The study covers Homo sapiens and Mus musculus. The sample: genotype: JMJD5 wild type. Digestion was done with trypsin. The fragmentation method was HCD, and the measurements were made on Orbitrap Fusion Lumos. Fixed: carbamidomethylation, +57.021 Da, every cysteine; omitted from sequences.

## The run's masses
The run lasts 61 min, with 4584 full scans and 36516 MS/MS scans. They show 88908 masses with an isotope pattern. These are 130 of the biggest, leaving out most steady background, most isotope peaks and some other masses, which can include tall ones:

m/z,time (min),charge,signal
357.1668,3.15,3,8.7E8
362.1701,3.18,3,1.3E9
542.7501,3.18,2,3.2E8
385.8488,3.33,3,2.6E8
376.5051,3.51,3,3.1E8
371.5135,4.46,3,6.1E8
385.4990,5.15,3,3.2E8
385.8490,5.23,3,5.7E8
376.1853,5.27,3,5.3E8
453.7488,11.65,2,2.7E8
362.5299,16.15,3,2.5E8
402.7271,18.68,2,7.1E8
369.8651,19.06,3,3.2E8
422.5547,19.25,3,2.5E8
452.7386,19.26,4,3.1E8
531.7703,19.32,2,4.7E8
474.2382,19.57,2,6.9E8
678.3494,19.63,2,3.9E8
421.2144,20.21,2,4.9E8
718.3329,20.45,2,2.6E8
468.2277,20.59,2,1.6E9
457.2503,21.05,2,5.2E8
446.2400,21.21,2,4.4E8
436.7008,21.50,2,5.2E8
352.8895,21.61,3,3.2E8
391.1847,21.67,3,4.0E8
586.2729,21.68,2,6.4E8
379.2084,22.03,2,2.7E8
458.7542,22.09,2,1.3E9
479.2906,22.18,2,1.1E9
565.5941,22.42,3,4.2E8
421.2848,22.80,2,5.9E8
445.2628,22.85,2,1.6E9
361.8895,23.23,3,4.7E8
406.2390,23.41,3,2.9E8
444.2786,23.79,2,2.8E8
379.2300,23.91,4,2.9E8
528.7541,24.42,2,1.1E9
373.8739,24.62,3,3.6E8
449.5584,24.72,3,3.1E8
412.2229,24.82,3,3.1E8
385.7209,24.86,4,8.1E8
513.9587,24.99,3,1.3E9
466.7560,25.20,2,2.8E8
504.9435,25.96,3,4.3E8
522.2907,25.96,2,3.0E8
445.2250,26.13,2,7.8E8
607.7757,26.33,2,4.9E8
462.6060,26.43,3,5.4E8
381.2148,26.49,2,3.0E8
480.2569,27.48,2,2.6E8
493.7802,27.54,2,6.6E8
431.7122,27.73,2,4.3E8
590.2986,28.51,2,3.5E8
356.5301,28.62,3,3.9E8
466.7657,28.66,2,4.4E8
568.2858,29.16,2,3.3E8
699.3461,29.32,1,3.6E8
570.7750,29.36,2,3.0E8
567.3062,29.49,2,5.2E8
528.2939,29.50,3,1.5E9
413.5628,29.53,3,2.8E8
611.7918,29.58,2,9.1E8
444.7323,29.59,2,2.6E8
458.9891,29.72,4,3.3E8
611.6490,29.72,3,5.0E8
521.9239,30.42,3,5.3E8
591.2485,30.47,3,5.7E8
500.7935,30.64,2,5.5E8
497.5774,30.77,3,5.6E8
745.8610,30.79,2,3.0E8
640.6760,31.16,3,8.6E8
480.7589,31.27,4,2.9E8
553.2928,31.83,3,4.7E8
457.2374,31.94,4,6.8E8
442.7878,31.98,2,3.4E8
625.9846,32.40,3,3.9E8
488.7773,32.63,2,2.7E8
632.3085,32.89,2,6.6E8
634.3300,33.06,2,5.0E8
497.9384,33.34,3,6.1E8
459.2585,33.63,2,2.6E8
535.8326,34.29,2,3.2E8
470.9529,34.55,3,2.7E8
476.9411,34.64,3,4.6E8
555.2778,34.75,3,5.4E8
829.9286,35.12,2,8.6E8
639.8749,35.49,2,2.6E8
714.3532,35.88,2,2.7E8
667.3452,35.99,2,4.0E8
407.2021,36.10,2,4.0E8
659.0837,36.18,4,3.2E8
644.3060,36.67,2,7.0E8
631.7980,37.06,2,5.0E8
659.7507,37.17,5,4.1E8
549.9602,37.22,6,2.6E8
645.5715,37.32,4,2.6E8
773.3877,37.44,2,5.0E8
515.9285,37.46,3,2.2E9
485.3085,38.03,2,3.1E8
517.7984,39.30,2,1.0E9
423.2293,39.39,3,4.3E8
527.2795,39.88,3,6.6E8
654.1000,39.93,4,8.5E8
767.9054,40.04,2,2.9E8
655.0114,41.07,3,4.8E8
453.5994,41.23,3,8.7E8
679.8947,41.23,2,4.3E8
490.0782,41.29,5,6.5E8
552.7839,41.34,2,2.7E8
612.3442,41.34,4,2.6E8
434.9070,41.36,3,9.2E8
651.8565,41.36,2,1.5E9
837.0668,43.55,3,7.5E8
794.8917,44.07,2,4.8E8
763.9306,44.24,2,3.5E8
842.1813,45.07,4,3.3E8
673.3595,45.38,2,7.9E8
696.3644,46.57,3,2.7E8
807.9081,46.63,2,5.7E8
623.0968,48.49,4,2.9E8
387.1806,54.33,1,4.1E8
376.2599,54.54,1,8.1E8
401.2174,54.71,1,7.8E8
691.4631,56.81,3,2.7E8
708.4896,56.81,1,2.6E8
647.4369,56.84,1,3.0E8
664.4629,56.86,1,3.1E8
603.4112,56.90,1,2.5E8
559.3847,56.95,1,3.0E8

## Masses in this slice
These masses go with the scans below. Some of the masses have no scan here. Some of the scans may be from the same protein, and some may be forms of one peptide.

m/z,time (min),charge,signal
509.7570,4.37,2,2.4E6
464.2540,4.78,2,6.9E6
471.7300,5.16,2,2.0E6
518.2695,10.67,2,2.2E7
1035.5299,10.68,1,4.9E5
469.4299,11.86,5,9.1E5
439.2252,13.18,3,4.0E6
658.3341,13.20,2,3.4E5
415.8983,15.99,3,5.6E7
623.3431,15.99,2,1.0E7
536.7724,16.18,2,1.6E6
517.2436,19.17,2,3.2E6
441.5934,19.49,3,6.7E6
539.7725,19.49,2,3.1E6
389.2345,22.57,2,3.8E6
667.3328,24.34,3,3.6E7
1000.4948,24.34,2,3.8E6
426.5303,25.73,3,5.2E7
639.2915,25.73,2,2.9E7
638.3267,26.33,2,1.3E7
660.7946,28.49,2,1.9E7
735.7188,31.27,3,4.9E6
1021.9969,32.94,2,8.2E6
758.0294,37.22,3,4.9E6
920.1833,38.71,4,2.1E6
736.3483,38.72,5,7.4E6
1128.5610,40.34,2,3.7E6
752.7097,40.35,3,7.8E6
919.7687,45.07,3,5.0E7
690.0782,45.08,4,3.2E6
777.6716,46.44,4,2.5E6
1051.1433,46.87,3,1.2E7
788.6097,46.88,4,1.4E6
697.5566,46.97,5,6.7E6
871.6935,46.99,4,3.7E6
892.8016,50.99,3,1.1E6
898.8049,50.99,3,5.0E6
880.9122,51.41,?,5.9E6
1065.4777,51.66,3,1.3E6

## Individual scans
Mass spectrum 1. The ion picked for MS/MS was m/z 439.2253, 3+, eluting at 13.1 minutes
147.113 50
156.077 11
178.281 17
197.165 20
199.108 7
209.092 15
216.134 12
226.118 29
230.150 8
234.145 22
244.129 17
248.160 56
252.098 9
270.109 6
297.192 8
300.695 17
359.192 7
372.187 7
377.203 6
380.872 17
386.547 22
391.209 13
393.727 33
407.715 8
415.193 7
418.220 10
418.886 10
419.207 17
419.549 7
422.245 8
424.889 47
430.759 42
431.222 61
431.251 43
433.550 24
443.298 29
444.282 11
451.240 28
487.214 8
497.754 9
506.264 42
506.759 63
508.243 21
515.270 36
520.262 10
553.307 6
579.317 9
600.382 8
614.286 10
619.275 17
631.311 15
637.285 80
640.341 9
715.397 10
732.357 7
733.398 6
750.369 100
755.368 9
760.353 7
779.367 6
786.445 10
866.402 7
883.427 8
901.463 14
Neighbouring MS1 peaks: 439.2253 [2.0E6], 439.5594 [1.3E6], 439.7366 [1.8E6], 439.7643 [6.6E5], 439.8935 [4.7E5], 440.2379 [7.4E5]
Candidate peptides:
  [+43.0058]-DKQDADRPLSK	0.85
Source protein: Centrosomal protein of 170 kDa (CEP170, Q5SW79)
Peaks accounted for:
y1: 147.113
y2: 234.145
y4: 444.282
y5: 600.382
y5 2+: 300.695
y7: 786.445
y7 2+: 393.727
y8 2+: 451.240
y9 2+: 515.270
y10 2+: 579.317
y10 3+: 386.547
b3: 415.193
y2-H2O: 216.134
y9-H2O 2+: 506.264
y9-NH3 2+: 506.759
b2-NH3: 270.109
precursor-NH3 3+: 433.550
KQD internal: 372.187

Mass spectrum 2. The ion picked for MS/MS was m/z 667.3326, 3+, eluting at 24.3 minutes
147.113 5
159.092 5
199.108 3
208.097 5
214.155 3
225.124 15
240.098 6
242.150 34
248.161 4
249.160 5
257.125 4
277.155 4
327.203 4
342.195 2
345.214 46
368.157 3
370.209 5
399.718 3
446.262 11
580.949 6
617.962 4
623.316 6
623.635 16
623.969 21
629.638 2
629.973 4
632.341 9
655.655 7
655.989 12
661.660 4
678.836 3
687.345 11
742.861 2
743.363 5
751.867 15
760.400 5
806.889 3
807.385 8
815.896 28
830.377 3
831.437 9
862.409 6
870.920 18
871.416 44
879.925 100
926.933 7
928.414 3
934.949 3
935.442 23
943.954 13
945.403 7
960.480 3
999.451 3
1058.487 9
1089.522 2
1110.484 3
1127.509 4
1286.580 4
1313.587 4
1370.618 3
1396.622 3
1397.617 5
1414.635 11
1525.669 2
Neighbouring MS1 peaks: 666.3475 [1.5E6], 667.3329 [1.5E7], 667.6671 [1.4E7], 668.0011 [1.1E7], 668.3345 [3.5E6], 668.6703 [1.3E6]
Candidate peptides:
  LQQQEQREEAQWTPTK	0.99
Source protein: Centrosomal protein of 170 kDa (CEP170, Q5SW79)
Peaks accounted for:
y1: 147.113
y2: 248.161
y3: 345.214
y4: 446.262
y5: 632.341
y6: 760.400
y7: 831.437
y8: 960.480
y9: 1089.522
y10 2+: 623.316
y11 2+: 687.345
y12 2+: 751.867
y13 2+: 815.896
y14 2+: 879.925
y15 2+: 943.954
y15 3+: 629.638
b2: 242.150
b3: 370.209
y3-H2O: 327.203
y11-NH3 2+: 678.836
y12-H2O 2+: 742.861
y13-H2O 2+: 806.889
y13-NH3 2+: 807.385
y14-H2O 2+: 870.920
y14-NH3 2+: 871.416
y15-H2O 2+: 934.949
y15-NH3 2+: 935.442
b2-NH3: 225.124
a2: 214.155
precursor-NH3 3+: 661.660
TP internal: 199.108
QQ internal: 257.125
imm. W: 159.092
y15 3+ isotope: 629.973

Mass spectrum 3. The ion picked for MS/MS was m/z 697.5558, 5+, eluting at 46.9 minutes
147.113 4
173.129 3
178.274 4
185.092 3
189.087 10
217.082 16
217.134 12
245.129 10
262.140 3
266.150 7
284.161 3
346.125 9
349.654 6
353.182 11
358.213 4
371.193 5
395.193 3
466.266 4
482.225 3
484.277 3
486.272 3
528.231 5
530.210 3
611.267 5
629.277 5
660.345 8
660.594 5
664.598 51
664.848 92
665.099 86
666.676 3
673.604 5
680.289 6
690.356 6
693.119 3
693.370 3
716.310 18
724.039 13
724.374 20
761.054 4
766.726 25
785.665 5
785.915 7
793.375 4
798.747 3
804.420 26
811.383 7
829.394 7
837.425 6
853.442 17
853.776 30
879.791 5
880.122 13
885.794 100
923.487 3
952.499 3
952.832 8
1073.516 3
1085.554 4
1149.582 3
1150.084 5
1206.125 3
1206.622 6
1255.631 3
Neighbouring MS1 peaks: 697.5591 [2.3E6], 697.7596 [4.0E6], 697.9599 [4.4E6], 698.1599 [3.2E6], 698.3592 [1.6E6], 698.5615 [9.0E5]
Candidate peptides:
  SEEPSVSIPFLQTALLRSSGSLGHRPSQEMDK	0.90
Source protein: Centrosomal protein of 170 kDa (CEP170, Q5SW79)
Peaks accounted for:
y1: 147.113
y2: 262.140
y18 3+: 666.676
y19 3+: 690.356
y20 2+: 1085.554
y20 3+: 724.039
y21 2+: 1149.582
y21 3+: 766.726
y22 2+: 1206.125
y22 3+: 804.420
y23 3+: 853.442
y24 3+: 885.794
y25 3+: 923.487
y26 3+: 952.499
b2: 217.082
b3: 346.125
b5: 530.210
b6: 629.277
b7: 716.310
b8: 829.394
b10: 1073.516
b6-H2O: 611.267
b8-H2O: 811.383
a2: 189.087
PSV-H2O internal: 266.150
PSV internal: 284.161
IPF internal: 358.213
PSVS internal: 371.193
PSVSI internal: 484.277
PFLQ internal: 486.272
y20 3+ isotope: 724.374
y23 3+ isotope: 853.776
y26 3+ isotope: 952.832
y21 2+ isotope: 1150.084
y22 2+ isotope: 1206.622

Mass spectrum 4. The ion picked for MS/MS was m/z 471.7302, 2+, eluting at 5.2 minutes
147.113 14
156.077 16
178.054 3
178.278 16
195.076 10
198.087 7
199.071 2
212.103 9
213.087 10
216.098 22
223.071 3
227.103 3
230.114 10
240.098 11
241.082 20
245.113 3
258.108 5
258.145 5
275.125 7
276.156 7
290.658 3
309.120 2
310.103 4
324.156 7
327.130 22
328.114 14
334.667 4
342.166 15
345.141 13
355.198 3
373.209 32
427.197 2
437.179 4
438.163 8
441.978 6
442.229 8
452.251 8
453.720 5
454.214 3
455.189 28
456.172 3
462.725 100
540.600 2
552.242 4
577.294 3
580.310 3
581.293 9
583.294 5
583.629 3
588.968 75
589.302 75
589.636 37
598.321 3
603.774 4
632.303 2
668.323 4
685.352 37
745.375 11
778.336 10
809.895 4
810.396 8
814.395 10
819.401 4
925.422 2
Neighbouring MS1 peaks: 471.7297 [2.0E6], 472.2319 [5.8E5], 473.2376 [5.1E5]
Candidate peptides:
  QESQPPEK	0.99
Source protein: Centrosomal protein of 170 kDa (CEP170, Q5SW79)
Peaks accounted for:
y1: 147.113
y2: 276.156
y3: 373.209
y5: 598.321
y6: 685.352
y7: 814.395
b2: 258.108
b3: 345.141
y2-H2O: 258.145
y3-H2O: 355.198
y4-H2O: 452.251
y5-H2O: 580.310
y5-NH3: 581.293
y5-H2O 2+: 290.658
y6-NH3: 668.323
y6-NH3 2+: 334.667
b2-H2O: 240.098
b2-NH3: 241.082
b3-H2O: 327.130
b3-NH3: 328.114
b4-H2O: 455.189
b4-NH3: 456.172
b5-H2O: 552.242
b7-H2O: 778.336
a2: 230.114
precursor-H2O 2+: 462.725
SQ-H2O internal: 198.087
SQ internal: 216.098
PE internal: 227.103
PPE internal: 324.156

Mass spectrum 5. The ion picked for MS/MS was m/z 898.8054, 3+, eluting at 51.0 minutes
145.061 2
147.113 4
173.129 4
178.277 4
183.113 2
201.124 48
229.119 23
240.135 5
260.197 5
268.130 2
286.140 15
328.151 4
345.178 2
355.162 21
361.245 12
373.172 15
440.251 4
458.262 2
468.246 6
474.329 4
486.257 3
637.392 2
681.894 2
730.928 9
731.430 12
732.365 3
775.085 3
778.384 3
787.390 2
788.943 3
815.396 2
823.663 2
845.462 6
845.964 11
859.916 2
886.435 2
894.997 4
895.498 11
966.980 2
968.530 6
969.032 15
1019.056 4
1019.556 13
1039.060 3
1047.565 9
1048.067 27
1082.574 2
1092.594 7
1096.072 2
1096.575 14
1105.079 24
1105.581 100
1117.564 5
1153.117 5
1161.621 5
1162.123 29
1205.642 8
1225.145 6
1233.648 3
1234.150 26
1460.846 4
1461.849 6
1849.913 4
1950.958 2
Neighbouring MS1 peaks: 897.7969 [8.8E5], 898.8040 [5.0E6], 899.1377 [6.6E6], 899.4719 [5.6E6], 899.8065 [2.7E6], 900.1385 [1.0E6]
Candidate peptides:
  DLGSLN[+0.9840]GTFVNDVRIPEQTYITLK	0.90
Source protein: Centrosomal protein of 170 kDa (CEP170, Q5SW79)
Peaks accounted for:
y1: 147.113
y2: 260.197
y3: 361.245
y4: 474.329
y5: 637.392
y9: 1092.594
y12: 1460.846
y12 2+: 730.928
y14 2+: 845.462
y15 2+: 894.997
y16 2+: 968.530
y17 2+: 1019.056
y18 2+: 1047.565
y19 2+: 1105.079
y20 2+: 1161.621
y22 2+: 1233.648
b2: 229.119
b3: 286.140
b4: 373.172
b5: 486.257
y18-NH3 2+: 1039.060
y19-H2O 2+: 1096.072
y19-NH3 2+: 1096.575
y20-NH3 2+: 1153.117
y22-NH3 2+: 1225.145
b3-H2O: 268.130
b4-H2O: 355.162
b5-H2O: 468.246
a2: 201.124
a4: 345.178
a5: 458.262
GS internal: 145.061
y12 2+ isotope: 731.430
y14 2+ isotope: 845.964
y12 isotope: 1461.849

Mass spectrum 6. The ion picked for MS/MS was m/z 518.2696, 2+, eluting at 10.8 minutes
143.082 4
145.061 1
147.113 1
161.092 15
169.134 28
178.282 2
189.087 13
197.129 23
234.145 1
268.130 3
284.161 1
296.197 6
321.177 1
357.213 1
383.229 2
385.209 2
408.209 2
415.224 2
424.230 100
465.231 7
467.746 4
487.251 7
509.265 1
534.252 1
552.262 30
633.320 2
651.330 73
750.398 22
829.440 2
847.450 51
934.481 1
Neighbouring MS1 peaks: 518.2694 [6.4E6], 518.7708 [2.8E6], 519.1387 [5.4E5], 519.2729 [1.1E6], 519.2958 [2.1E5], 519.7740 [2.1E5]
Candidate peptides:
  TSPVVSGSSSK	0.99
Source protein: Centrosomal protein of 170 kDa (CEP170, Q5SW79)
Peaks accounted for:
y1: 147.113
y2: 234.145
y3: 321.177
y4: 408.209
y5: 465.231
y6: 552.262
y7: 651.330
y8: 750.398
y9: 847.450
y9 2+: 424.230
y10: 934.481
y10 2+: 467.746
b2: 189.087
b4: 385.209
y6-H2O: 534.252
y7-H2O: 633.320
y9-H2O: 829.440
y9-H2O 2+: 415.224
b3-H2O: 268.130
a2: 161.092
a4: 357.213
precursor-H2O 2+: 509.265
SG internal: 145.061
PV-CO internal: 169.134
PV internal: 197.129
SPV internal: 284.161
PVV internal: 296.197
SPVV internal: 383.229

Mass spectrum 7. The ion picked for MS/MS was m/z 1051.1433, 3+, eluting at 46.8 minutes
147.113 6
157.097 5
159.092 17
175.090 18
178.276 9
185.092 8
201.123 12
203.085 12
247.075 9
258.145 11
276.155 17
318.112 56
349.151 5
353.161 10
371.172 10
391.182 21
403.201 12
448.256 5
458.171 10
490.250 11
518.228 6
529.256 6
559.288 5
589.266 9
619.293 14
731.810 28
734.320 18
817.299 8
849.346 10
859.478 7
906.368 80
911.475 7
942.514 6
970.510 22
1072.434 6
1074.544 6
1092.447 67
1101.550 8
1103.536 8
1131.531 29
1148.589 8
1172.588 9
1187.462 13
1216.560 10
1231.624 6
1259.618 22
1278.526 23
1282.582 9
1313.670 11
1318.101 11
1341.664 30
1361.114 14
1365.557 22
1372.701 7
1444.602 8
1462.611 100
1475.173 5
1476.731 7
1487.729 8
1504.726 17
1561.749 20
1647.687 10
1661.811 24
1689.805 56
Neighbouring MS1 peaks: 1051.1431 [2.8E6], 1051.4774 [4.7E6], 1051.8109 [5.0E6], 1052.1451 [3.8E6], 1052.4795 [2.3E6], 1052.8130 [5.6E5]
Candidate peptides:
  AMDISAMPRGTPLYGQPSWWGDDEVDEK	0.99
Source protein: Centrosomal protein of 170 kDa (CEP170, Q5SW79)
Peaks accounted for:
y1: 147.113
y2: 276.155
y3: 391.182
y4: 490.250
y5: 619.293
y6: 734.320
y7: 849.346
y8: 906.368
y9: 1092.447
y10: 1278.526
y11: 1365.557
y12: 1462.611
y12 2+: 731.810
y14: 1647.687
y21 2+: 1216.560
y24 2+: 1361.114
y26 2+: 1475.173
b2: 203.085
b3: 318.112
b5: 518.228
b6: 589.266
b11: 1131.531
b13: 1341.664
b14: 1504.726
b15: 1561.749
b16: 1689.805
y2-H2O: 258.145
y12-H2O: 1444.602
a2: 175.090
a11: 1103.536
a13: 1313.670
a14: 1476.731
a16: 1661.811
PS-CO internal: 157.097
PS internal: 185.092
IS internal: 201.123
MD internal: 247.075
YGQ internal: 349.151
PSW-H2O internal: 353.161
PSW internal: 371.172
ISAM internal: 403.201
PLYGQ internal: 559.288
imm. W: 159.092

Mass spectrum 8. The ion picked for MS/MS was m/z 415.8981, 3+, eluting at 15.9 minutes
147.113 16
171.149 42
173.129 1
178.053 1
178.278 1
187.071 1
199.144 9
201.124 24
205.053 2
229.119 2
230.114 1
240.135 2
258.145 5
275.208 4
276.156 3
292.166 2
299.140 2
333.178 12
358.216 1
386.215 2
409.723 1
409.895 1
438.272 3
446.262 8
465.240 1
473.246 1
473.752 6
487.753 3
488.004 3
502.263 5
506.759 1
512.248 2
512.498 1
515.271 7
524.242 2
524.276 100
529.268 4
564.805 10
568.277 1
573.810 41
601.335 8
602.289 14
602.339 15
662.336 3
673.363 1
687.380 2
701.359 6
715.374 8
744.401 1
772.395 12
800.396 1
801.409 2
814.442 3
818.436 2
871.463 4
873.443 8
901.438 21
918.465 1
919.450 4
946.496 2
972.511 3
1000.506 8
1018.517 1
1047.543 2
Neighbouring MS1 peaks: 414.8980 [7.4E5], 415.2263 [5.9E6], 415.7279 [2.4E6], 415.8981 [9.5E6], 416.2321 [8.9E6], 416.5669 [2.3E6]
Candidate peptides:
  VVTQRSEIGEK	0.99
Source protein: Centrosomal protein of 170 kDa (CEP170, Q5SW79)
Peaks accounted for:
y1: 147.113
y2: 276.156
y3: 333.178
y4: 446.262
y6: 662.336
y7: 818.436
y7 2+: 409.723
y8: 946.496
y8 2+: 473.752
y9: 1047.543
y9 2+: 524.276
y10 2+: 573.810
b2: 199.144
y2-H2O: 258.145
y7-NH3: 801.409
y8-NH3 2+: 465.240
y9-H2O 2+: 515.271
y10-H2O 2+: 564.805
a2: 171.149
precursor-H2O 3+: 409.895
VT-CO internal: 173.129
GE internal: 187.071
VT internal: 201.124
TQ internal: 230.114
TQR internal: 386.215
TQRS internal: 473.246

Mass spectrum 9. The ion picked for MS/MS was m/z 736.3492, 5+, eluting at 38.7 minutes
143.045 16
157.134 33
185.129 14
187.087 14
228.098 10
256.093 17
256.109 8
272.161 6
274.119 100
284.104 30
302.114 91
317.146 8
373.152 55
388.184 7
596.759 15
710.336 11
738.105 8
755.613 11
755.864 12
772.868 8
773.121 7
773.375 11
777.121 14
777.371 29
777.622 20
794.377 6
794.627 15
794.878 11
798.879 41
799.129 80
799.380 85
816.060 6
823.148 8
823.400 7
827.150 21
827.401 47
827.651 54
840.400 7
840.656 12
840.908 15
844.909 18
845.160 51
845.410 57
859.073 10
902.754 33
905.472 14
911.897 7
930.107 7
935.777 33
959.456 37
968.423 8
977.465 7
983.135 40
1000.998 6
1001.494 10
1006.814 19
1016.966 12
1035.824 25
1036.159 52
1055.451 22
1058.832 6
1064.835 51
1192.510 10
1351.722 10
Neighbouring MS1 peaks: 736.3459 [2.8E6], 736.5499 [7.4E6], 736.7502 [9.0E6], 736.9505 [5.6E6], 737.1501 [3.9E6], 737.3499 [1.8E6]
Candidate peptides:
  DWALSSAAAVMEERKPLTTSGFHHSEEGTSSSGSK	0.99
Source protein: Centrosomal protein of 170 kDa (CEP170, Q5SW79)
Peaks accounted for:
y8: 710.336
y10: 968.423
y11: 1055.451
y12: 1192.510
y12 2+: 596.759
y18 2+: 911.897
y20 2+: 1016.966
y23 3+: 816.060
y24 3+: 859.073
y25 3+: 902.754
y26 3+: 935.777
y27 3+: 959.456
y28 3+: 983.135
y29 3+: 1006.814
y30 3+: 1035.824
y31 3+: 1064.835
b2: 302.114
b3: 373.152
b15 2+: 823.400
b2-H2O: 284.104
a2: 274.119
AL-CO internal: 157.134
AL internal: 185.129
ALS internal: 272.161
SSAA internal: 317.146
y30 3+ isotope: 1036.159

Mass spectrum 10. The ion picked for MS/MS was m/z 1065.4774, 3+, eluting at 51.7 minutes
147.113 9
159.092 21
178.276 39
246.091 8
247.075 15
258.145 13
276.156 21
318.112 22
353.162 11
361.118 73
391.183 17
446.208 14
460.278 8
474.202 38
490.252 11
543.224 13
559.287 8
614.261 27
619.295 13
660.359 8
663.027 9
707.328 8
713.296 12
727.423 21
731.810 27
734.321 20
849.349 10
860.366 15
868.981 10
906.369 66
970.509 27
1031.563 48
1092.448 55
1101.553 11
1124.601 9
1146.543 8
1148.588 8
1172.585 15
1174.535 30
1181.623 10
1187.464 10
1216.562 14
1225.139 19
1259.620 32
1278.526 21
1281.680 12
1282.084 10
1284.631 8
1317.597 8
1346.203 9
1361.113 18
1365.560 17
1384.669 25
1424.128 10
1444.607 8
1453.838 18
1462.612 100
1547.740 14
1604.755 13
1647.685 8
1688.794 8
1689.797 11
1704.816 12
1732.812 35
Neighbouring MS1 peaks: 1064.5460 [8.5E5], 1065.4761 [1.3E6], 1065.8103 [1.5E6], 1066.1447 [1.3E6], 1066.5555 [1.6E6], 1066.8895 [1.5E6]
Compared with scan 7, the neutral mass is about 43.00 Da heavier. Recurring here: scan 7's y9, y10, y11, y12, y12 2+, y14, y21 2+ and y24 2+. Shifted by that mass: that scan's b2 to 246.091, b3 to 361.118, b11 to 1174.535, b13 to 1384.669, b14 to 1547.740.
Candidate peptides:
  [+43.0058]-AMDISAMPRGTPLYGQPSWWGDDEVDEK	0.85
Source protein: Centrosomal protein of 170 kDa (CEP170, Q5SW79)
Peaks accounted for:
y1: 147.113
y2: 276.156
y3: 391.183
y4: 490.252
y5: 619.295
y6: 734.321
y7: 849.349
y8: 906.369
y9: 1092.448
y10: 1278.526
y11: 1365.560
y12: 1462.612
y12 2+: 731.810
y14: 1647.685
y21 2+: 1216.562
y22 2+: 1282.084
y23 2+: 1317.597
y24 2+: 1361.113
b2: 246.091
b3: 361.118
b4: 474.202
b8: 860.366
b11: 1174.535
b13: 1384.669
b14: 1547.740
b15: 1604.755
b16: 1732.812
y2-H2O: 258.145
y12-H2O: 1444.607
b5-H2O: 543.224
b6-H2O: 614.261
a4: 446.208
a11: 1146.543
a16: 1704.816
MD internal: 247.075
PLYGQ internal: 559.287
imm. W: 159.092

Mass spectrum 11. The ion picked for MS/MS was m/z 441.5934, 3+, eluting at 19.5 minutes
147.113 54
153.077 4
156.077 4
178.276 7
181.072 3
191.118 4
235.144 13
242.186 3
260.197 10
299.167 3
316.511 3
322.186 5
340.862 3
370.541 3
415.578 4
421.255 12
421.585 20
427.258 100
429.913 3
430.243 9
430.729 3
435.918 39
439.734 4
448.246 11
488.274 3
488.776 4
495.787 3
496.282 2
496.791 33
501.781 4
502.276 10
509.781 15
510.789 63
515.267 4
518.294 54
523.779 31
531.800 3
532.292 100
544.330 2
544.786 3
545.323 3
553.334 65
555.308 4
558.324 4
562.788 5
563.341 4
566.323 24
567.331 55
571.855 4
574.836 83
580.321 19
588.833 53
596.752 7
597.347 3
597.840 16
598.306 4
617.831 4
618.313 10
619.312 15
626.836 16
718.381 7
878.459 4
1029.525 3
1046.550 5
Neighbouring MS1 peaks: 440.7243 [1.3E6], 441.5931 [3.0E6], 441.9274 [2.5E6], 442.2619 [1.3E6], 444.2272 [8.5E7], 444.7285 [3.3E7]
Candidate peptides: unidentified

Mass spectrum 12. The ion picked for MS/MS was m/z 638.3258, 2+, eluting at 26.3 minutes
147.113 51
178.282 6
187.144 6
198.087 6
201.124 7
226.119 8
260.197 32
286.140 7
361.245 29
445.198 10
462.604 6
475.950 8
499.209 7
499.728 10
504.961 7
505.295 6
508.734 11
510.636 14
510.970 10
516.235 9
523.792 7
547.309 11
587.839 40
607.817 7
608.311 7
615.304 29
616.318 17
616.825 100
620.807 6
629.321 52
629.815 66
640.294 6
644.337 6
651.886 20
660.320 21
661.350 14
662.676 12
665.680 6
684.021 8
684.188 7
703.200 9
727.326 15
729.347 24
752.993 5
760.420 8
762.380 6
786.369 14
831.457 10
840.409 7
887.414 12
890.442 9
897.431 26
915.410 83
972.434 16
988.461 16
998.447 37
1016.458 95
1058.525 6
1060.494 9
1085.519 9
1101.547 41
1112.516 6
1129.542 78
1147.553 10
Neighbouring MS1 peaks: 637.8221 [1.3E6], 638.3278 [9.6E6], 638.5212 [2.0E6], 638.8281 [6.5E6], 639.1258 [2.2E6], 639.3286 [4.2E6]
Candidate peptides:
  [+43.0058]-MNRAVNGETLK	0.85
Source protein: Centrosomal protein of 170 kDa (CEP170, Q5SW79)
Peaks accounted for:
y1: 147.113
y2: 260.197
y3: 361.245
y5: 547.309
y6: 661.350
y7: 760.420
y8: 831.457
b3: 445.198
b4: 516.235
b5: 615.304
b6: 729.347
b7: 786.369
b8: 915.410
b9: 1016.458
b9 2+: 508.734
b10: 1129.542
b4-NH3: 499.209
b9-H2O: 998.447
b9-H2O 2+: 499.728
b10-NH3: 1112.516
a8: 887.414
a9: 988.461
a10: 1101.547
precursor-H2O 2+: 629.321
precursor-NH3 2+: 629.815

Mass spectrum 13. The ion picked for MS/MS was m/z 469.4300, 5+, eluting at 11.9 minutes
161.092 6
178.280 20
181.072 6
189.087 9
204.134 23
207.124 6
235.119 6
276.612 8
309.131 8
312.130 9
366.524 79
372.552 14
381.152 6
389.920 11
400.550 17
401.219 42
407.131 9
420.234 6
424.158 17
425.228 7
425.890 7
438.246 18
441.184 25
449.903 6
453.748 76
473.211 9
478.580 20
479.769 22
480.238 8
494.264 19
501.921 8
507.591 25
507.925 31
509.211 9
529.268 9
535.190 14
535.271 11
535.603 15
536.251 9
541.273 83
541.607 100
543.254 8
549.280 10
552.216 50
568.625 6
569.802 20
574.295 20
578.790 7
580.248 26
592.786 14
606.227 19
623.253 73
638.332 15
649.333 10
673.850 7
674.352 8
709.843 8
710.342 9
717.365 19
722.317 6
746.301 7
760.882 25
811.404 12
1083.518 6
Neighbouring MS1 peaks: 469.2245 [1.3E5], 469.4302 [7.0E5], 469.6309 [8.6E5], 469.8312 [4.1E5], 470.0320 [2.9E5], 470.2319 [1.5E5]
Candidate peptides:
  [+43.0058]-HQDQAVTSSAHHRGGHGVPHGK	0.90
Source protein: Centrosomal protein of 170 kDa (CEP170, Q5SW79)
Peaks accounted for:
y2: 204.134
y4: 438.246
y11 2+: 569.802
y12 2+: 638.332
y12 3+: 425.890
y13 2+: 673.850
y14 2+: 717.365
y14 3+: 478.580
y15 2+: 760.882
y15 3+: 507.591
y16 2+: 811.404
y16 3+: 541.273
y17 3+: 574.295
b1: 181.072
b2: 309.131
b3: 424.158
b4: 552.216
b4 2+: 276.612
b5: 623.253
b5 2+: 312.130
b6: 722.317
y4-H2O: 420.234
b3-NH3: 407.131
b4-NH3: 535.190
b5-NH3: 606.227
TS-CO internal: 161.092
TS internal: 189.087
PH-CO internal: 207.124
PH internal: 235.119
y15 3+ isotope: 507.925
y16 3+ isotope: 541.607
y13 2+ isotope: 674.352

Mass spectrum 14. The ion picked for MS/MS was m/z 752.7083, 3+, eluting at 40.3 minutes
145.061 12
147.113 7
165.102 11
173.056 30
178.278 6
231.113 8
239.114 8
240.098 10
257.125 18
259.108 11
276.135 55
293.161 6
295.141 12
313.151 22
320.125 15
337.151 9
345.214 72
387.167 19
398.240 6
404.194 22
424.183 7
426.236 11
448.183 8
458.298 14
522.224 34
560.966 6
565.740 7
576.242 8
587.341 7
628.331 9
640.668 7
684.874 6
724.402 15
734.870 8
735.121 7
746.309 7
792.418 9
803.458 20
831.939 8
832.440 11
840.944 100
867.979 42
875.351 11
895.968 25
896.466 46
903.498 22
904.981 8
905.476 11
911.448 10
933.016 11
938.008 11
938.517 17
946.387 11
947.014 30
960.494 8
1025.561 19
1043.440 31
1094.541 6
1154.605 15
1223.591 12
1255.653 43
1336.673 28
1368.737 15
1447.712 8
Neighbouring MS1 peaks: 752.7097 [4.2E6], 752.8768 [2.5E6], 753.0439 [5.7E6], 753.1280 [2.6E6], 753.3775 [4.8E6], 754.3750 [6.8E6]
Candidate peptides:
  [+43.0058]-EFQQPSQITESTIHEIPTK	0.90
Source protein: Centrosomal protein of 170 kDa (CEP170, Q5SW79)
Peaks accounted for:
y1: 147.113
y3: 345.214
y4: 458.298
y5: 587.341
y6: 724.402
y9: 1025.561
y10: 1154.605
y11: 1255.653
y11 2+: 628.331
y12: 1368.737
y12 2+: 684.874
y14 2+: 792.418
y15 2+: 840.944
y16 2+: 904.981
b1: 173.056
b2: 320.125
b3: 448.183
b4: 576.242
y15-H2O 2+: 831.939
y15-NH3 2+: 832.440
y16-H2O 2+: 895.968
y16-NH3 2+: 896.466
y17-NH3 2+: 960.494
a1: 145.061
QQ internal: 257.125
FQ internal: 276.135
QPS-H2O internal: 295.141
QPS internal: 313.151
FQQ internal: 404.194
PSQI internal: 426.236
y16 2+ isotope: 905.476

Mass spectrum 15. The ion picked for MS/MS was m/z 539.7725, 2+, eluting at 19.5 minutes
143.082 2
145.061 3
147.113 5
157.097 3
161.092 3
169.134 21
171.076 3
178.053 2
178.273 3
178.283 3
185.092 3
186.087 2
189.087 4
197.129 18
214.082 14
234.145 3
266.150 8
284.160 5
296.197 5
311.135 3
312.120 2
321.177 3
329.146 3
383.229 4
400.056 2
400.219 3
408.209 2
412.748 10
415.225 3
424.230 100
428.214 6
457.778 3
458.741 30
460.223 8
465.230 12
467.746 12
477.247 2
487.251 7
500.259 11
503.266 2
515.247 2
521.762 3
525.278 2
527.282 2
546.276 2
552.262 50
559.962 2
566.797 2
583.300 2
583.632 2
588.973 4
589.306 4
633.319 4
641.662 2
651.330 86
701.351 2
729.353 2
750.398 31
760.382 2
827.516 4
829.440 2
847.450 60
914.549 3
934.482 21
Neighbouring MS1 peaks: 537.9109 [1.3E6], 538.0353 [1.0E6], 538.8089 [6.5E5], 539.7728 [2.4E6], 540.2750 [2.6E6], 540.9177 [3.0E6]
Compared with scan 6, this peptide measures about 43.01 Da heavier. Recurring here: scan 6's y5, y6, y7, y8, y9, y9 2+, y10 and y10 2+. Shifted by that mass: scan 6's b4 to 428.214.
Candidate peptides:
  [+43.0058]-TSPVVSGSSSK	0.80
Source protein: Centrosomal protein of 170 kDa (CEP170, Q5SW79), if the peptide is right
Peaks accounted for:
y1: 147.113
y2: 234.145
y3: 321.177
y4: 408.209
y5: 465.230
y6: 552.262
y7: 651.330
y8: 750.398
y9: 847.450
y9 2+: 424.230
y10: 934.482
y10 2+: 467.746
b1: 145.061
b3: 329.146
b4: 428.214
b5: 527.282
y7-H2O: 633.319
y9-H2O: 829.440
y9-H2O 2+: 415.225
y10-H2O 2+: 458.741
b2-H2O: 214.082
b3-H2O: 311.135
a4: 400.219
SP-CO internal: 157.097
PV-CO internal: 169.134
SP internal: 185.092
PV internal: 197.129
SPV-H2O internal: 266.150
SPV internal: 284.160
PVV internal: 296.197
SPVV internal: 383.229

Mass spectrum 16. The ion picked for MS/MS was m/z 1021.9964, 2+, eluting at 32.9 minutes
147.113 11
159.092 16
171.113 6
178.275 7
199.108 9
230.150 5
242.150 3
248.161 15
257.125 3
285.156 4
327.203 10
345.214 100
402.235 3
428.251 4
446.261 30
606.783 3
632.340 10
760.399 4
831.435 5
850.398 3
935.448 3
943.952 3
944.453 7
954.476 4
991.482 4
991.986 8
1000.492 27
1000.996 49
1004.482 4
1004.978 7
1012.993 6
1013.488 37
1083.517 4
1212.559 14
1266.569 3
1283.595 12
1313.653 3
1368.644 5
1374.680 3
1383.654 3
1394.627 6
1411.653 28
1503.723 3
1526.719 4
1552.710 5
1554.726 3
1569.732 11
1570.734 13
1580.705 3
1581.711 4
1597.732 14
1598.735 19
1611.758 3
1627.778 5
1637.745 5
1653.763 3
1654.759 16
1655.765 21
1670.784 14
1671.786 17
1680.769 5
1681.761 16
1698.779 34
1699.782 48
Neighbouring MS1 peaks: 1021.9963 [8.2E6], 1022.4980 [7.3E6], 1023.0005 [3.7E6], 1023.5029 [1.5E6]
Compared with scan 2, the neutral mass is about 43.00 Da heavier. Recurring here: that scan's y1, y2, y3, y4, y5, y6, y7 and y15 2+. Moved by the same mass: scan 2's b2 to 285.156.
Candidate peptides:
  [+43.0058]-LQQQEQREEAQWTPTK	0.85
Source protein: Centrosomal protein of 170 kDa (CEP170, Q5SW79)
Peaks accounted for:
y1: 147.113
y2: 248.161
y3: 345.214
y4: 446.261
y5: 632.340
y6: 760.399
y7: 831.435
y15 2+: 943.952
b2: 285.156
b7: 954.476
b8: 1083.517
b9: 1212.559
b9 2+: 606.783
b10: 1283.595
b11: 1411.653
b12: 1597.732
b13: 1698.779
y2-H2O: 230.150
y3-H2O: 327.203
y4-H2O: 428.251
y15-NH3 2+: 935.448
b10-NH3: 1266.569
b11-NH3: 1394.627
b12-NH3: 1580.705
b13-H2O: 1680.769
b13-NH3: 1681.761
a11: 1383.654
a12: 1569.732
a13: 1670.784
precursor-H2O 2+: 1012.993
precursor-NH3 2+: 1013.488
TP-CO internal: 171.113
TP internal: 199.108
QQ internal: 257.125
imm. W: 159.092
y15 2+ isotope: 944.453
a12 isotope: 1570.734
b12-NH3 isotope: 1581.711
b12 isotope: 1598.735
a13 isotope: 1671.786
b13 isotope: 1699.782

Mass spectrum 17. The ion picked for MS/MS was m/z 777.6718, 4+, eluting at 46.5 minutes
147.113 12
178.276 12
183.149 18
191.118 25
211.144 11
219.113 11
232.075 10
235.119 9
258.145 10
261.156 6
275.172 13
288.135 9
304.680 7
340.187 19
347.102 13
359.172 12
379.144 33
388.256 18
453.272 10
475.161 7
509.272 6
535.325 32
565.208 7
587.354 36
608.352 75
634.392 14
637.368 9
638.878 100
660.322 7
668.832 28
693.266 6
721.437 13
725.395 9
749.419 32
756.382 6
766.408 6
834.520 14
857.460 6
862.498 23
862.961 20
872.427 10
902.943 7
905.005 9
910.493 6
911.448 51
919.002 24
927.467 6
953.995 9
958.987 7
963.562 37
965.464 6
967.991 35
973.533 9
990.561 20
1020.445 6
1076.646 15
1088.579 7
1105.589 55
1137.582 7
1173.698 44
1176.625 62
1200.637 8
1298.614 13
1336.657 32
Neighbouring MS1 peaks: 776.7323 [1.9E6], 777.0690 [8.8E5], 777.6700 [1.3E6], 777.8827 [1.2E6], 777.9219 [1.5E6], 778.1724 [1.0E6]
Candidate peptides:
  S[+79.9663]LVRQGSFTIEKPSPNIPIELIPHINK	0.70
  SLVRQGS[+79.9663]FTIEKPSPNIPIELIPHINK	0.15
Source protein: Centrosomal protein of 170 kDa (CEP170, Q5SW79)
Peaks accounted for (top candidate):
y1: 147.113
y2: 261.156
y5: 608.352
y5 2+: 304.680
y6: 721.437
y7: 834.520
y8: 963.562
y9: 1076.646
y10: 1173.698
y10 2+: 587.354
b11: 1298.614
b16 2+: 911.448
b17 2+: 967.991
b20 2+: 1137.582
b8-H3PO4: 857.460
b11-H3PO4: 1200.637
b16-NH3 2+: 902.943
b17-H3PO4 2+: 919.002
b17-H2O 2+: 958.987
PIE internal: 340.187
IPIE internal: 453.272
PSPNI internal: 509.272
PNIPI internal: 535.325

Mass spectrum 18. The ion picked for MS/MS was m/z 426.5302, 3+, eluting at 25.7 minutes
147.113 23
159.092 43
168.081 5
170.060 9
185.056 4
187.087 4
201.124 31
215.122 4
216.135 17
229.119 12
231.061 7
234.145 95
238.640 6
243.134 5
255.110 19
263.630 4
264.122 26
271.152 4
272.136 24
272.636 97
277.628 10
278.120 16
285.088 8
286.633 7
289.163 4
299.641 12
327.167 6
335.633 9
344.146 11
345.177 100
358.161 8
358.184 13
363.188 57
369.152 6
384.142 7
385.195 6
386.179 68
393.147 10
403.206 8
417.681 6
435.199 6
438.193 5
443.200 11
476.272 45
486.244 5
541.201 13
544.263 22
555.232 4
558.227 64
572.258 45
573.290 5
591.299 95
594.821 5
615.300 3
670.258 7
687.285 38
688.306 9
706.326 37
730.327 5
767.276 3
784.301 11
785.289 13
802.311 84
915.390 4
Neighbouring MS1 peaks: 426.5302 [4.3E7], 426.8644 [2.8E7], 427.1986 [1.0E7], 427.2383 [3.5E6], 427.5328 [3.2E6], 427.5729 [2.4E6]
Candidate peptides:
  DRNWDDIESK	0.99
Source protein: Centrosomal protein of 170 kDa (CEP170, Q5SW79) (or a close relative)
Peaks accounted for:
y1: 147.113
y2: 234.145
y3: 363.188
y4: 476.272
y4 2+: 238.640
y5: 591.299
y6: 706.326
b2: 272.136
b3: 386.179
b4: 572.258
b4 2+: 286.633
b5: 687.285
b5 2+: 344.146
b6: 802.311
b7: 915.390
y2-H2O: 216.135
y3-H2O: 345.177
y5-H2O: 573.290
y7-NH3 2+: 438.193
b2-NH3: 255.110
b3-NH3: 369.152
b4-NH3: 555.232
b4-H2O 2+: 277.628
b4-NH3 2+: 278.120
b5-NH3: 670.258
b5-NH3 2+: 335.633
b6-H2O: 784.301
b6-NH3: 785.289
b6-NH3 2+: 393.147
a3: 358.184
a4: 544.263
DI-CO internal: 201.124
DI internal: 229.119
DD internal: 231.061
IE internal: 243.134
RN internal: 271.152
DIE internal: 358.161
imm. W: 159.092

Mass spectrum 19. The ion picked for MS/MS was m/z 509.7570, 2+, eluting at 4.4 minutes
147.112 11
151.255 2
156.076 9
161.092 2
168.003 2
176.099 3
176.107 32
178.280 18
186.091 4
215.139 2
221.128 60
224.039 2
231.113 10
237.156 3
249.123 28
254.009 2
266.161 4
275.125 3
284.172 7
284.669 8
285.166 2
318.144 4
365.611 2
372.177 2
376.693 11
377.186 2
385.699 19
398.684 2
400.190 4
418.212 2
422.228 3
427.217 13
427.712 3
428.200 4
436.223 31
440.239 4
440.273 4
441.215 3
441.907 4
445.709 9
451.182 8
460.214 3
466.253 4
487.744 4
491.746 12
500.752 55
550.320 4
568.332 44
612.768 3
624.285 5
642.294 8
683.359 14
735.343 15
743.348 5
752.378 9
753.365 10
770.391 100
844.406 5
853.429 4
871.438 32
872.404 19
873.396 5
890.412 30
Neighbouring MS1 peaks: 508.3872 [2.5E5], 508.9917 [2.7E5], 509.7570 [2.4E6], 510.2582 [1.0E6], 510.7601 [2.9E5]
Candidate peptides:
  FTSDQRHK	0.99
Source protein: Centrosomal protein of 170 kDa (CEP170, Q5SW79)
Peaks accounted for:
y1: 147.112
y2: 284.172
y3: 440.273
y4: 568.332
y4 2+: 284.669
y5: 683.359
y6: 770.391
y6 2+: 385.699
y7: 871.438
y7 2+: 436.223
b2: 249.123
b4: 451.182
b6: 735.343
b7: 872.404
y2-H2O: 266.161
y4-H2O: 550.320
y6-H2O: 752.378
y6-NH3: 753.365
y6-H2O 2+: 376.693
y6-NH3 2+: 377.186
y7-H2O: 853.429
y7-H2O 2+: 427.217
y7-NH3 2+: 427.712
b2-H2O: 231.113
b3-H2O: 318.144
a2: 221.128
a7: 844.406
precursor-H2O 2+: 500.752
QR internal: 285.166
QRH internal: 422.228

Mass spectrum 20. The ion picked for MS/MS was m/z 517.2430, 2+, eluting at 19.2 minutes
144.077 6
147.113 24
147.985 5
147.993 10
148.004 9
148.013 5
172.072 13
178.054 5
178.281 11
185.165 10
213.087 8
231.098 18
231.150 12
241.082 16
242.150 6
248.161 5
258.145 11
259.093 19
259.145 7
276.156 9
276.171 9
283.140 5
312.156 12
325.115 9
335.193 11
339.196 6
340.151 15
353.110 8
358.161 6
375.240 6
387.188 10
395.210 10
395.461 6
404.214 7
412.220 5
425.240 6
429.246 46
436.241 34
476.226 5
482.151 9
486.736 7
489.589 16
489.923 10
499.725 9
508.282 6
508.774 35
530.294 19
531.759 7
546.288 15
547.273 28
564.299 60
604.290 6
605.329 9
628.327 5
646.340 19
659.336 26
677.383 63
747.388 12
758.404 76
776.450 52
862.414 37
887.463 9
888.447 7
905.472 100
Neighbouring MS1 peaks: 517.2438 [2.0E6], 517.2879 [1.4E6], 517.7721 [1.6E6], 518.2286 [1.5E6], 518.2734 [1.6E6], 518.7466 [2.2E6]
Candidate peptides:
  [+43.0058]-QDTELQEK	0.40
Source protein: Centrosomal protein of 170 kDa (CEP170, Q5SW79), if the peptide is right
Peaks accounted for:
y1: 147.113
y2: 276.156
y3: 404.214
y5: 646.340
y6: 747.388
y7: 862.414
b1: 172.072
y2-H2O: 258.145
y3-NH3: 387.188
y5-H2O: 628.327
a1: 144.077

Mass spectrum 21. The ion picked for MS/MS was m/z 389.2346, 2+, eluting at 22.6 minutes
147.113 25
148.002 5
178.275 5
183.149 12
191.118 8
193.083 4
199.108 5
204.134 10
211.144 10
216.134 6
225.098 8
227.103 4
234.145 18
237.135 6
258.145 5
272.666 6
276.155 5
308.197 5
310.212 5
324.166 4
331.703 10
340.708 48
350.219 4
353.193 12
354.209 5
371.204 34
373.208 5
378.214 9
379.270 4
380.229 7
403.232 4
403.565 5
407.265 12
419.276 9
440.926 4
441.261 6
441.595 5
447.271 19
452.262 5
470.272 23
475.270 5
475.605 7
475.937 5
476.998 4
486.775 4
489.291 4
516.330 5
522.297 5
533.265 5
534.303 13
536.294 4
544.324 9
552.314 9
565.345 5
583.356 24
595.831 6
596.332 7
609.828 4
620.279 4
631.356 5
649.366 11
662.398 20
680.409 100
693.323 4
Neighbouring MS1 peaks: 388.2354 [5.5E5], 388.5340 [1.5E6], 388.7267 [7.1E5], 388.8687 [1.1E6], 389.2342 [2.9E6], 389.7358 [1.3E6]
Candidate peptides:
  PPLVHSK	0.99
Source protein: Centrosomal protein of 170 kDa (CEP170, Q5SW79) (or a close relative)
Peaks accounted for:
y1: 147.113
y2: 234.145
y3: 371.204
y4: 470.272
y5: 583.356
y6: 680.409
y6 2+: 340.708
b3: 308.197
b4: 407.265
b5: 544.324
b5 2+: 272.666
b6: 631.356
y2-H2O: 216.134
y3-H2O: 353.193
y4-H2O: 452.262
y5-H2O: 565.345
y6-H2O: 662.398
y6-H2O 2+: 331.703
a4: 379.270
a5: 516.330
precursor-H2O 2+: 380.229
PL-CO internal: 183.149
PL internal: 211.144
HS internal: 225.098
VH internal: 237.135
PLV internal: 310.212
VHS internal: 324.166
LVH internal: 350.219
PLVH internal: 447.271
PLVHS internal: 534.303

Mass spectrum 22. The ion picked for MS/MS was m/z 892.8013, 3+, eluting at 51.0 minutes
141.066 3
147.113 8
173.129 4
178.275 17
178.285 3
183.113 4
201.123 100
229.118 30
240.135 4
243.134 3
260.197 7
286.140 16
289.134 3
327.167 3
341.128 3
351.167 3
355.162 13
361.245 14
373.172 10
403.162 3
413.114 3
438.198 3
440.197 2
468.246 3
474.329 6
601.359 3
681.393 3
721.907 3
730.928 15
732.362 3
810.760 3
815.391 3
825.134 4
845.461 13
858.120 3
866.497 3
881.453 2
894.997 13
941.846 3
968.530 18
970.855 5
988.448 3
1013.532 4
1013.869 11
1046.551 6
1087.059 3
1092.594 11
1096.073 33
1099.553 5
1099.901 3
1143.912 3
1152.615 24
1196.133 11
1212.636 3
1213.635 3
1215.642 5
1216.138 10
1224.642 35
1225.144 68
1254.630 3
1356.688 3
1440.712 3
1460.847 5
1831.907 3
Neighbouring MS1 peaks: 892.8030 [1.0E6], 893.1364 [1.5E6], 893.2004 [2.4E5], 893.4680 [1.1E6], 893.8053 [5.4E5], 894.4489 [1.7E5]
Relative to scan 5, the neutral mass is about 18.01 Da lighter. The peaks in common include scan 5's y3, y4, y9, y12, y12 2+, y14 2+, y15 2+ and y16 2+. Moved by the same mass, divided by the ion's charge: scan 5's y19 2+ to 1096.073, y20 2+ to 1152.615, y22 2+ to 1224.642.
Candidate peptides:
  DLGSLN[-17.0265]GTFVNDVRIPEQTYITLK	0.70
Source protein: Centrosomal protein of 170 kDa (CEP170, Q5SW79), if the peptide is right
Peaks accounted for:
y1: 147.113
y2: 260.197
y3: 361.245
y4: 474.329
y7: 866.497
y9: 1092.594
y11 2+: 681.393
y12: 1460.847
y12 2+: 730.928
y14 2+: 845.461
y15 2+: 894.997
y16 2+: 968.530
y19 2+: 1096.073
y20 2+: 1152.615
y21 2+: 1196.133
y22 2+: 1224.642
b2: 229.118
b3: 286.140
b4: 373.172
y19-H2O 2+: 1087.059
y22-H2O 2+: 1215.642
y22-NH3 2+: 1216.138
b4-H2O: 355.162
b5-H2O: 468.246
a2: 201.123
N[-17.0265]GTF internal: 403.162
y22 2+ isotope: 1225.144

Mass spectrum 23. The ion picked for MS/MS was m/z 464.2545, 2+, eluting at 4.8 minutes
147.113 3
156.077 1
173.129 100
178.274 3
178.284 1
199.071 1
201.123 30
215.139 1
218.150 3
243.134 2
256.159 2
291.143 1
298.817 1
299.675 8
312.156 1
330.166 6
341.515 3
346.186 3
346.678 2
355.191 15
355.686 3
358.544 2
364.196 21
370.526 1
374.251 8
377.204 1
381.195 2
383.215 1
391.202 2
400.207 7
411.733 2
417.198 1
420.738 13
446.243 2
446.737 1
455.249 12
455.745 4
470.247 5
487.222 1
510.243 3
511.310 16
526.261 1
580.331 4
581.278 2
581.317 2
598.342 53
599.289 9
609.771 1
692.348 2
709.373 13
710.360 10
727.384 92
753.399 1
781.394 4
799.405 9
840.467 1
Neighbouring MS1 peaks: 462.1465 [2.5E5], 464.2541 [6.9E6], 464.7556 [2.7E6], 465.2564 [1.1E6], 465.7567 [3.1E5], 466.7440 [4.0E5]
Candidate peptides:
  SLESHRAK	0.99
Source protein: Centrosomal protein of 170 kDa (CEP170, Q5SW79)
Peaks accounted for:
y1: 147.113
y2: 218.150
y3: 374.251
y4: 511.310
y4 2+: 256.159
y5: 598.342
y5 2+: 299.675
y6: 727.384
y6 2+: 364.196
y7: 840.467
y7 2+: 420.738
b2: 201.123
b3: 330.166
b4: 417.198
b6: 710.360
b6 2+: 355.686
b7: 781.394
b7 2+: 391.202
y5-H2O: 580.331
y5-NH3: 581.317
y6-H2O: 709.373
y6-H2O 2+: 355.191
y7-H2O 2+: 411.733
b3-H2O: 312.156
b6-H2O: 692.348
b6-H2O 2+: 346.678
a2: 173.129
a7: 753.399
precursor-H2O 2+: 455.249
precursor-NH3 2+: 455.745
LE-CO internal: 215.139
LE internal: 243.134
ESHR internal: 510.243

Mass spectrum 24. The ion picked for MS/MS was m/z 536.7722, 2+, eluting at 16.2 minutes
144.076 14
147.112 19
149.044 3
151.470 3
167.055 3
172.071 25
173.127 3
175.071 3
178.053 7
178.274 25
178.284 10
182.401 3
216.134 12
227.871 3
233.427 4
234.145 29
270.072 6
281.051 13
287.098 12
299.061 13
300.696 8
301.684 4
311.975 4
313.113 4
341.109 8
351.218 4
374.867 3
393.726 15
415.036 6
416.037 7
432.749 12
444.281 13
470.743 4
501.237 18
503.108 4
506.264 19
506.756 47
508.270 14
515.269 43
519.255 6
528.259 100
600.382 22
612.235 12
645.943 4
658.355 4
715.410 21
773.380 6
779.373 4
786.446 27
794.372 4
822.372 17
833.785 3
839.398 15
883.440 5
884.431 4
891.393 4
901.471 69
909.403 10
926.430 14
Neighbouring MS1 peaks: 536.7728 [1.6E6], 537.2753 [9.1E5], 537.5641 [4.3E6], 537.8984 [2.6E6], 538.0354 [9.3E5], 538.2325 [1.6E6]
Relative to scan 1, the neutral mass is about 243.12 Da lighter. Recurring here: that scan's y1, y2, y4, y5, y5 2+, y7 and y7 2+. Shifted by that mass: that scan's b3 to 172.071 (b1 here).
Candidate peptides:
  [+43.0058]-QDADRPLSK	0.65
Source protein: Centrosomal protein of 170 kDa (CEP170, Q5SW79), if the peptide is right
Peaks accounted for:
y1: 147.112
y2: 234.145
y4: 444.281
y5: 600.382
y5 2+: 300.696
y6: 715.410
y7: 786.446
y7 2+: 393.726
y8: 901.471
b1: 172.071
b2: 287.098
b7: 839.398
b8: 926.430
y2-H2O: 216.134
b2-NH3: 270.072
b3-NH3: 341.109
b5-NH3: 612.235
b7-NH3: 822.372
b8-NH3: 909.403
a1: 144.076
precursor-NH3 2+: 528.259

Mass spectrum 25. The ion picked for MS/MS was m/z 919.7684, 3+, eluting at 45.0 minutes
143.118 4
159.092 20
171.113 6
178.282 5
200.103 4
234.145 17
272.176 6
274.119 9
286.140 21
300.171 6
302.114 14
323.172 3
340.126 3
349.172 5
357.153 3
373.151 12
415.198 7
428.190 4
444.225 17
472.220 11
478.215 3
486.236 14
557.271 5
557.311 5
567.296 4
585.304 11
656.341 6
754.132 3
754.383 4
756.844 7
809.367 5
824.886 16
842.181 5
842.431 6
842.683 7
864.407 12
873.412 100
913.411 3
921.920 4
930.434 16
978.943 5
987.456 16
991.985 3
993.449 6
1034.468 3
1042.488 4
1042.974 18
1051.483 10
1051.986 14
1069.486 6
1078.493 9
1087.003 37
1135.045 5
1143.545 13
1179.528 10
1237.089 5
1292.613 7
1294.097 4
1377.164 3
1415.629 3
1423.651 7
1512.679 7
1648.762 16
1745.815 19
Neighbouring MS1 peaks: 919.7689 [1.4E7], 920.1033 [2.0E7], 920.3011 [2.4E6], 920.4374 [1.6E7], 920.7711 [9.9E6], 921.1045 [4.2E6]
Candidate peptides:
  VADWLAQNNPPQMLWERTEEDSK	0.99
Source protein: Centrosomal protein of 170 kDa (CEP170, Q5SW79)
Peaks accounted for:
y2: 234.145
y3: 349.172
y4: 478.215
y7: 864.407
y8: 993.449
y9: 1179.528
y10: 1292.613
y11: 1423.651
y13: 1648.762
y13 2+: 824.886
y14: 1745.815
y14 2+: 873.412
y15 2+: 930.434
y16 2+: 987.456
y17 2+: 1051.483
y18 2+: 1087.003
y19 2+: 1143.545
y21 2+: 1294.097
b2: 171.113
b3: 286.140
b4: 472.220
b5: 585.304
b6: 656.341
y15-NH3 2+: 921.920
y16-NH3 2+: 978.943
y17-H2O 2+: 1042.488
y17-NH3 2+: 1042.974
y18-NH3 2+: 1078.493
b5-H2O: 567.296
a2: 143.118
a4: 444.225
a5: 557.311
AQ internal: 200.103
WL-CO internal: 272.176
DW-CO internal: 274.119
WL internal: 300.171
DW internal: 302.114
PPQ internal: 323.172
QNN internal: 357.153
ADW internal: 373.151
DWL internal: 415.198
AQNN internal: 428.190
ADWL internal: 486.236
imm. W: 159.092
y17 2+ isotope: 1051.986

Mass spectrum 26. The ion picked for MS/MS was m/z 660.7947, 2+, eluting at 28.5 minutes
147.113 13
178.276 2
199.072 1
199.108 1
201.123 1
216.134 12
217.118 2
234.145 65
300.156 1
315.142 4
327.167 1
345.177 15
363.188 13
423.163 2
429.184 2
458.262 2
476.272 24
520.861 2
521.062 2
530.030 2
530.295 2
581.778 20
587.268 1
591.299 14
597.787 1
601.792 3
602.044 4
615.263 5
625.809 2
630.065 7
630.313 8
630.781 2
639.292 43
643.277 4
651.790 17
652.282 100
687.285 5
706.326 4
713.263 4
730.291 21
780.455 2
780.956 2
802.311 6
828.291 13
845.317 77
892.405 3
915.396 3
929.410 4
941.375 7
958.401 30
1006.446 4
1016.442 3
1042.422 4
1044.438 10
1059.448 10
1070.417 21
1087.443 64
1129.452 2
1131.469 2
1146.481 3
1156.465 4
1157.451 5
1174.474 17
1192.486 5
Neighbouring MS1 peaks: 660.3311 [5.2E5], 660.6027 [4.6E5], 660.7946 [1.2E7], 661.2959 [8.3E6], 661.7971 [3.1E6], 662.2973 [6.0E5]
Relative to scan 18, this peptide measures about 43.01 Da heavier. Shared peaks include scan 18's y1, y2, y3, y4, y5 and y6. Moved by the same mass: that scan's b2 to 315.142, b3 to 429.184, b4 to 615.263, b5 to 730.291, b6 to 845.317.
Candidate peptides:
  [+43.0058]-DRNWDDIESK	0.90
Source protein: Centrosomal protein of 170 kDa (CEP170, Q5SW79) (or a close relative)
Peaks accounted for:
y1: 147.113
y2: 234.145
y3: 363.188
y4: 476.272
y5: 591.299
y6: 706.326
y7: 892.405
y8: 1006.446
y9 2+: 581.778
b2: 315.142
b3: 429.184
b4: 615.263
b5: 730.291
b6: 845.317
b6 2+: 423.163
b7: 958.401
b8: 1087.443
b9: 1174.474
y2-H2O: 216.134
y2-NH3: 217.118
y3-H2O: 345.177
y4-H2O: 458.262
b5-NH3: 713.263
b6-NH3: 828.291
b7-NH3: 941.375
b8-NH3: 1070.417
b9-H2O: 1156.465
b9-NH3: 1157.451
a4: 587.268
a8: 1059.448
a9: 1146.481
precursor-H2O 2+: 651.790
precursor-NH3 2+: 652.282

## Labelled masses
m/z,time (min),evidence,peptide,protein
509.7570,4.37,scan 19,FTSDQRHK,CEP170
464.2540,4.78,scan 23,SLESHRAK,CEP170
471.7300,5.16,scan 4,QESQPPEK,CEP170
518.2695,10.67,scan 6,TSPVVSGSSSK,CEP170
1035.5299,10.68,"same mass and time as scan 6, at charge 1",TSPVVSGSSSK,CEP170
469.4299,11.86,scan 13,[+43.0058]-HQDQAVTSSAHHRGGHGVPHGK,CEP170
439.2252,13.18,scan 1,[+43.0058]-DKQDADRPLSK,CEP170
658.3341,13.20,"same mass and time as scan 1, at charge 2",[+43.0058]-DKQDADRPLSK,CEP170
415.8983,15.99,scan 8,VVTQRSEIGEK,CEP170
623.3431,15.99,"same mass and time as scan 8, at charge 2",VVTQRSEIGEK,CEP170
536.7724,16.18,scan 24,[+43.0058]-QDADRPLSK (uncertain),"CEP170, if the peptide is right"
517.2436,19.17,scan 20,[+43.0058]-QDTELQEK (only a guess),"CEP170, if the peptide is right"
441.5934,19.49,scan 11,unknown,-
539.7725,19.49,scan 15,[+43.0058]-TSPVVSGSSSK (uncertain),"CEP170, if the peptide is right"
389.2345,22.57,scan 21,PPLVHSK,CEP170 (or a close relative)
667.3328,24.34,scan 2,LQQQEQREEAQWTPTK,CEP170
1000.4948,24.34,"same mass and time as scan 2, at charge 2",LQQQEQREEAQWTPTK,CEP170
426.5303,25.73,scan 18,DRNWDDIESK,CEP170 (or a close relative)
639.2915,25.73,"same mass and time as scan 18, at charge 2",DRNWDDIESK,CEP170 (or a close relative)
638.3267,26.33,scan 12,[+43.0058]-MNRAVNGETLK,CEP170
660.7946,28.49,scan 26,[+43.0058]-DRNWDDIESK,CEP170 (or a close relative)
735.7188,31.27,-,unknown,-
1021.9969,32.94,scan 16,[+43.0058]-LQQQEQREEAQWTPTK,CEP170
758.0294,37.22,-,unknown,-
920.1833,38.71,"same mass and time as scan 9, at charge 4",DWALSSAAAVMEERKPLTTSGFHHSEEGTSSSGSK,CEP170
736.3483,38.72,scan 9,DWALSSAAAVMEERKPLTTSGFHHSEEGTSSSGSK,CEP170
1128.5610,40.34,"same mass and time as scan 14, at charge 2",[+43.0058]-EFQQPSQITESTIHEIPTK,CEP170
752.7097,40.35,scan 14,[+43.0058]-EFQQPSQITESTIHEIPTK,CEP170
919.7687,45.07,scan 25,VADWLAQNNPPQMLWERTEEDSK,CEP170
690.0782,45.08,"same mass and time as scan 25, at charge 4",VADWLAQNNPPQMLWERTEEDSK,CEP170
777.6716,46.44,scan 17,S[+79.9663]LVRQGSFTIEKPSPNIPIELIPHINK (site uncertain),CEP170
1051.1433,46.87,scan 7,AMDISAMPRGTPLYGQPSWWGDDEVDEK,CEP170
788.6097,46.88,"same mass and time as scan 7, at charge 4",AMDISAMPRGTPLYGQPSWWGDDEVDEK,CEP170
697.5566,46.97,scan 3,SEEPSVSIPFLQTALLRSSGSLGHRPSQEMDK,CEP170
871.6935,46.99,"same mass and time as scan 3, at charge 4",SEEPSVSIPFLQTALLRSSGSLGHRPSQEMDK,CEP170
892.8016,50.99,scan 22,DLGSLN[-17.0265]GTFVNDVRIPEQTYITLK (uncertain),"CEP170, if the peptide is right"
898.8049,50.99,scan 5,DLGSLN[+0.9840]GTFVNDVRIPEQTYITLK,CEP170
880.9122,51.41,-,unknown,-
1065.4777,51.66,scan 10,[+43.0058]-AMDISAMPRGTPLYGQPSWWGDDEVDEK,CEP170

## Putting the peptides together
- Scans 1, 2, 3, 4, 5, 6, 7, 8, 9, 10, 12, 13, 14, 16, 17, 18, 19, 21, 23, 25 and 26: 18 peptides of Centrosomal protein of 170 kDa (CEP170, Q5SW79). These scans cover residues 59-82, 164-191, 247-265, 301-308, 333-355, 419-440, 446-477, 547-581, 654-672, 690-711, 748-763, 783-790, 832-858, 1078-1088, 1369-1375 and 1447-1456 of its 1584 residues. 2 of the peptides could also come from a close relative. Scans 15, 20, 22 and 24 may belong here too.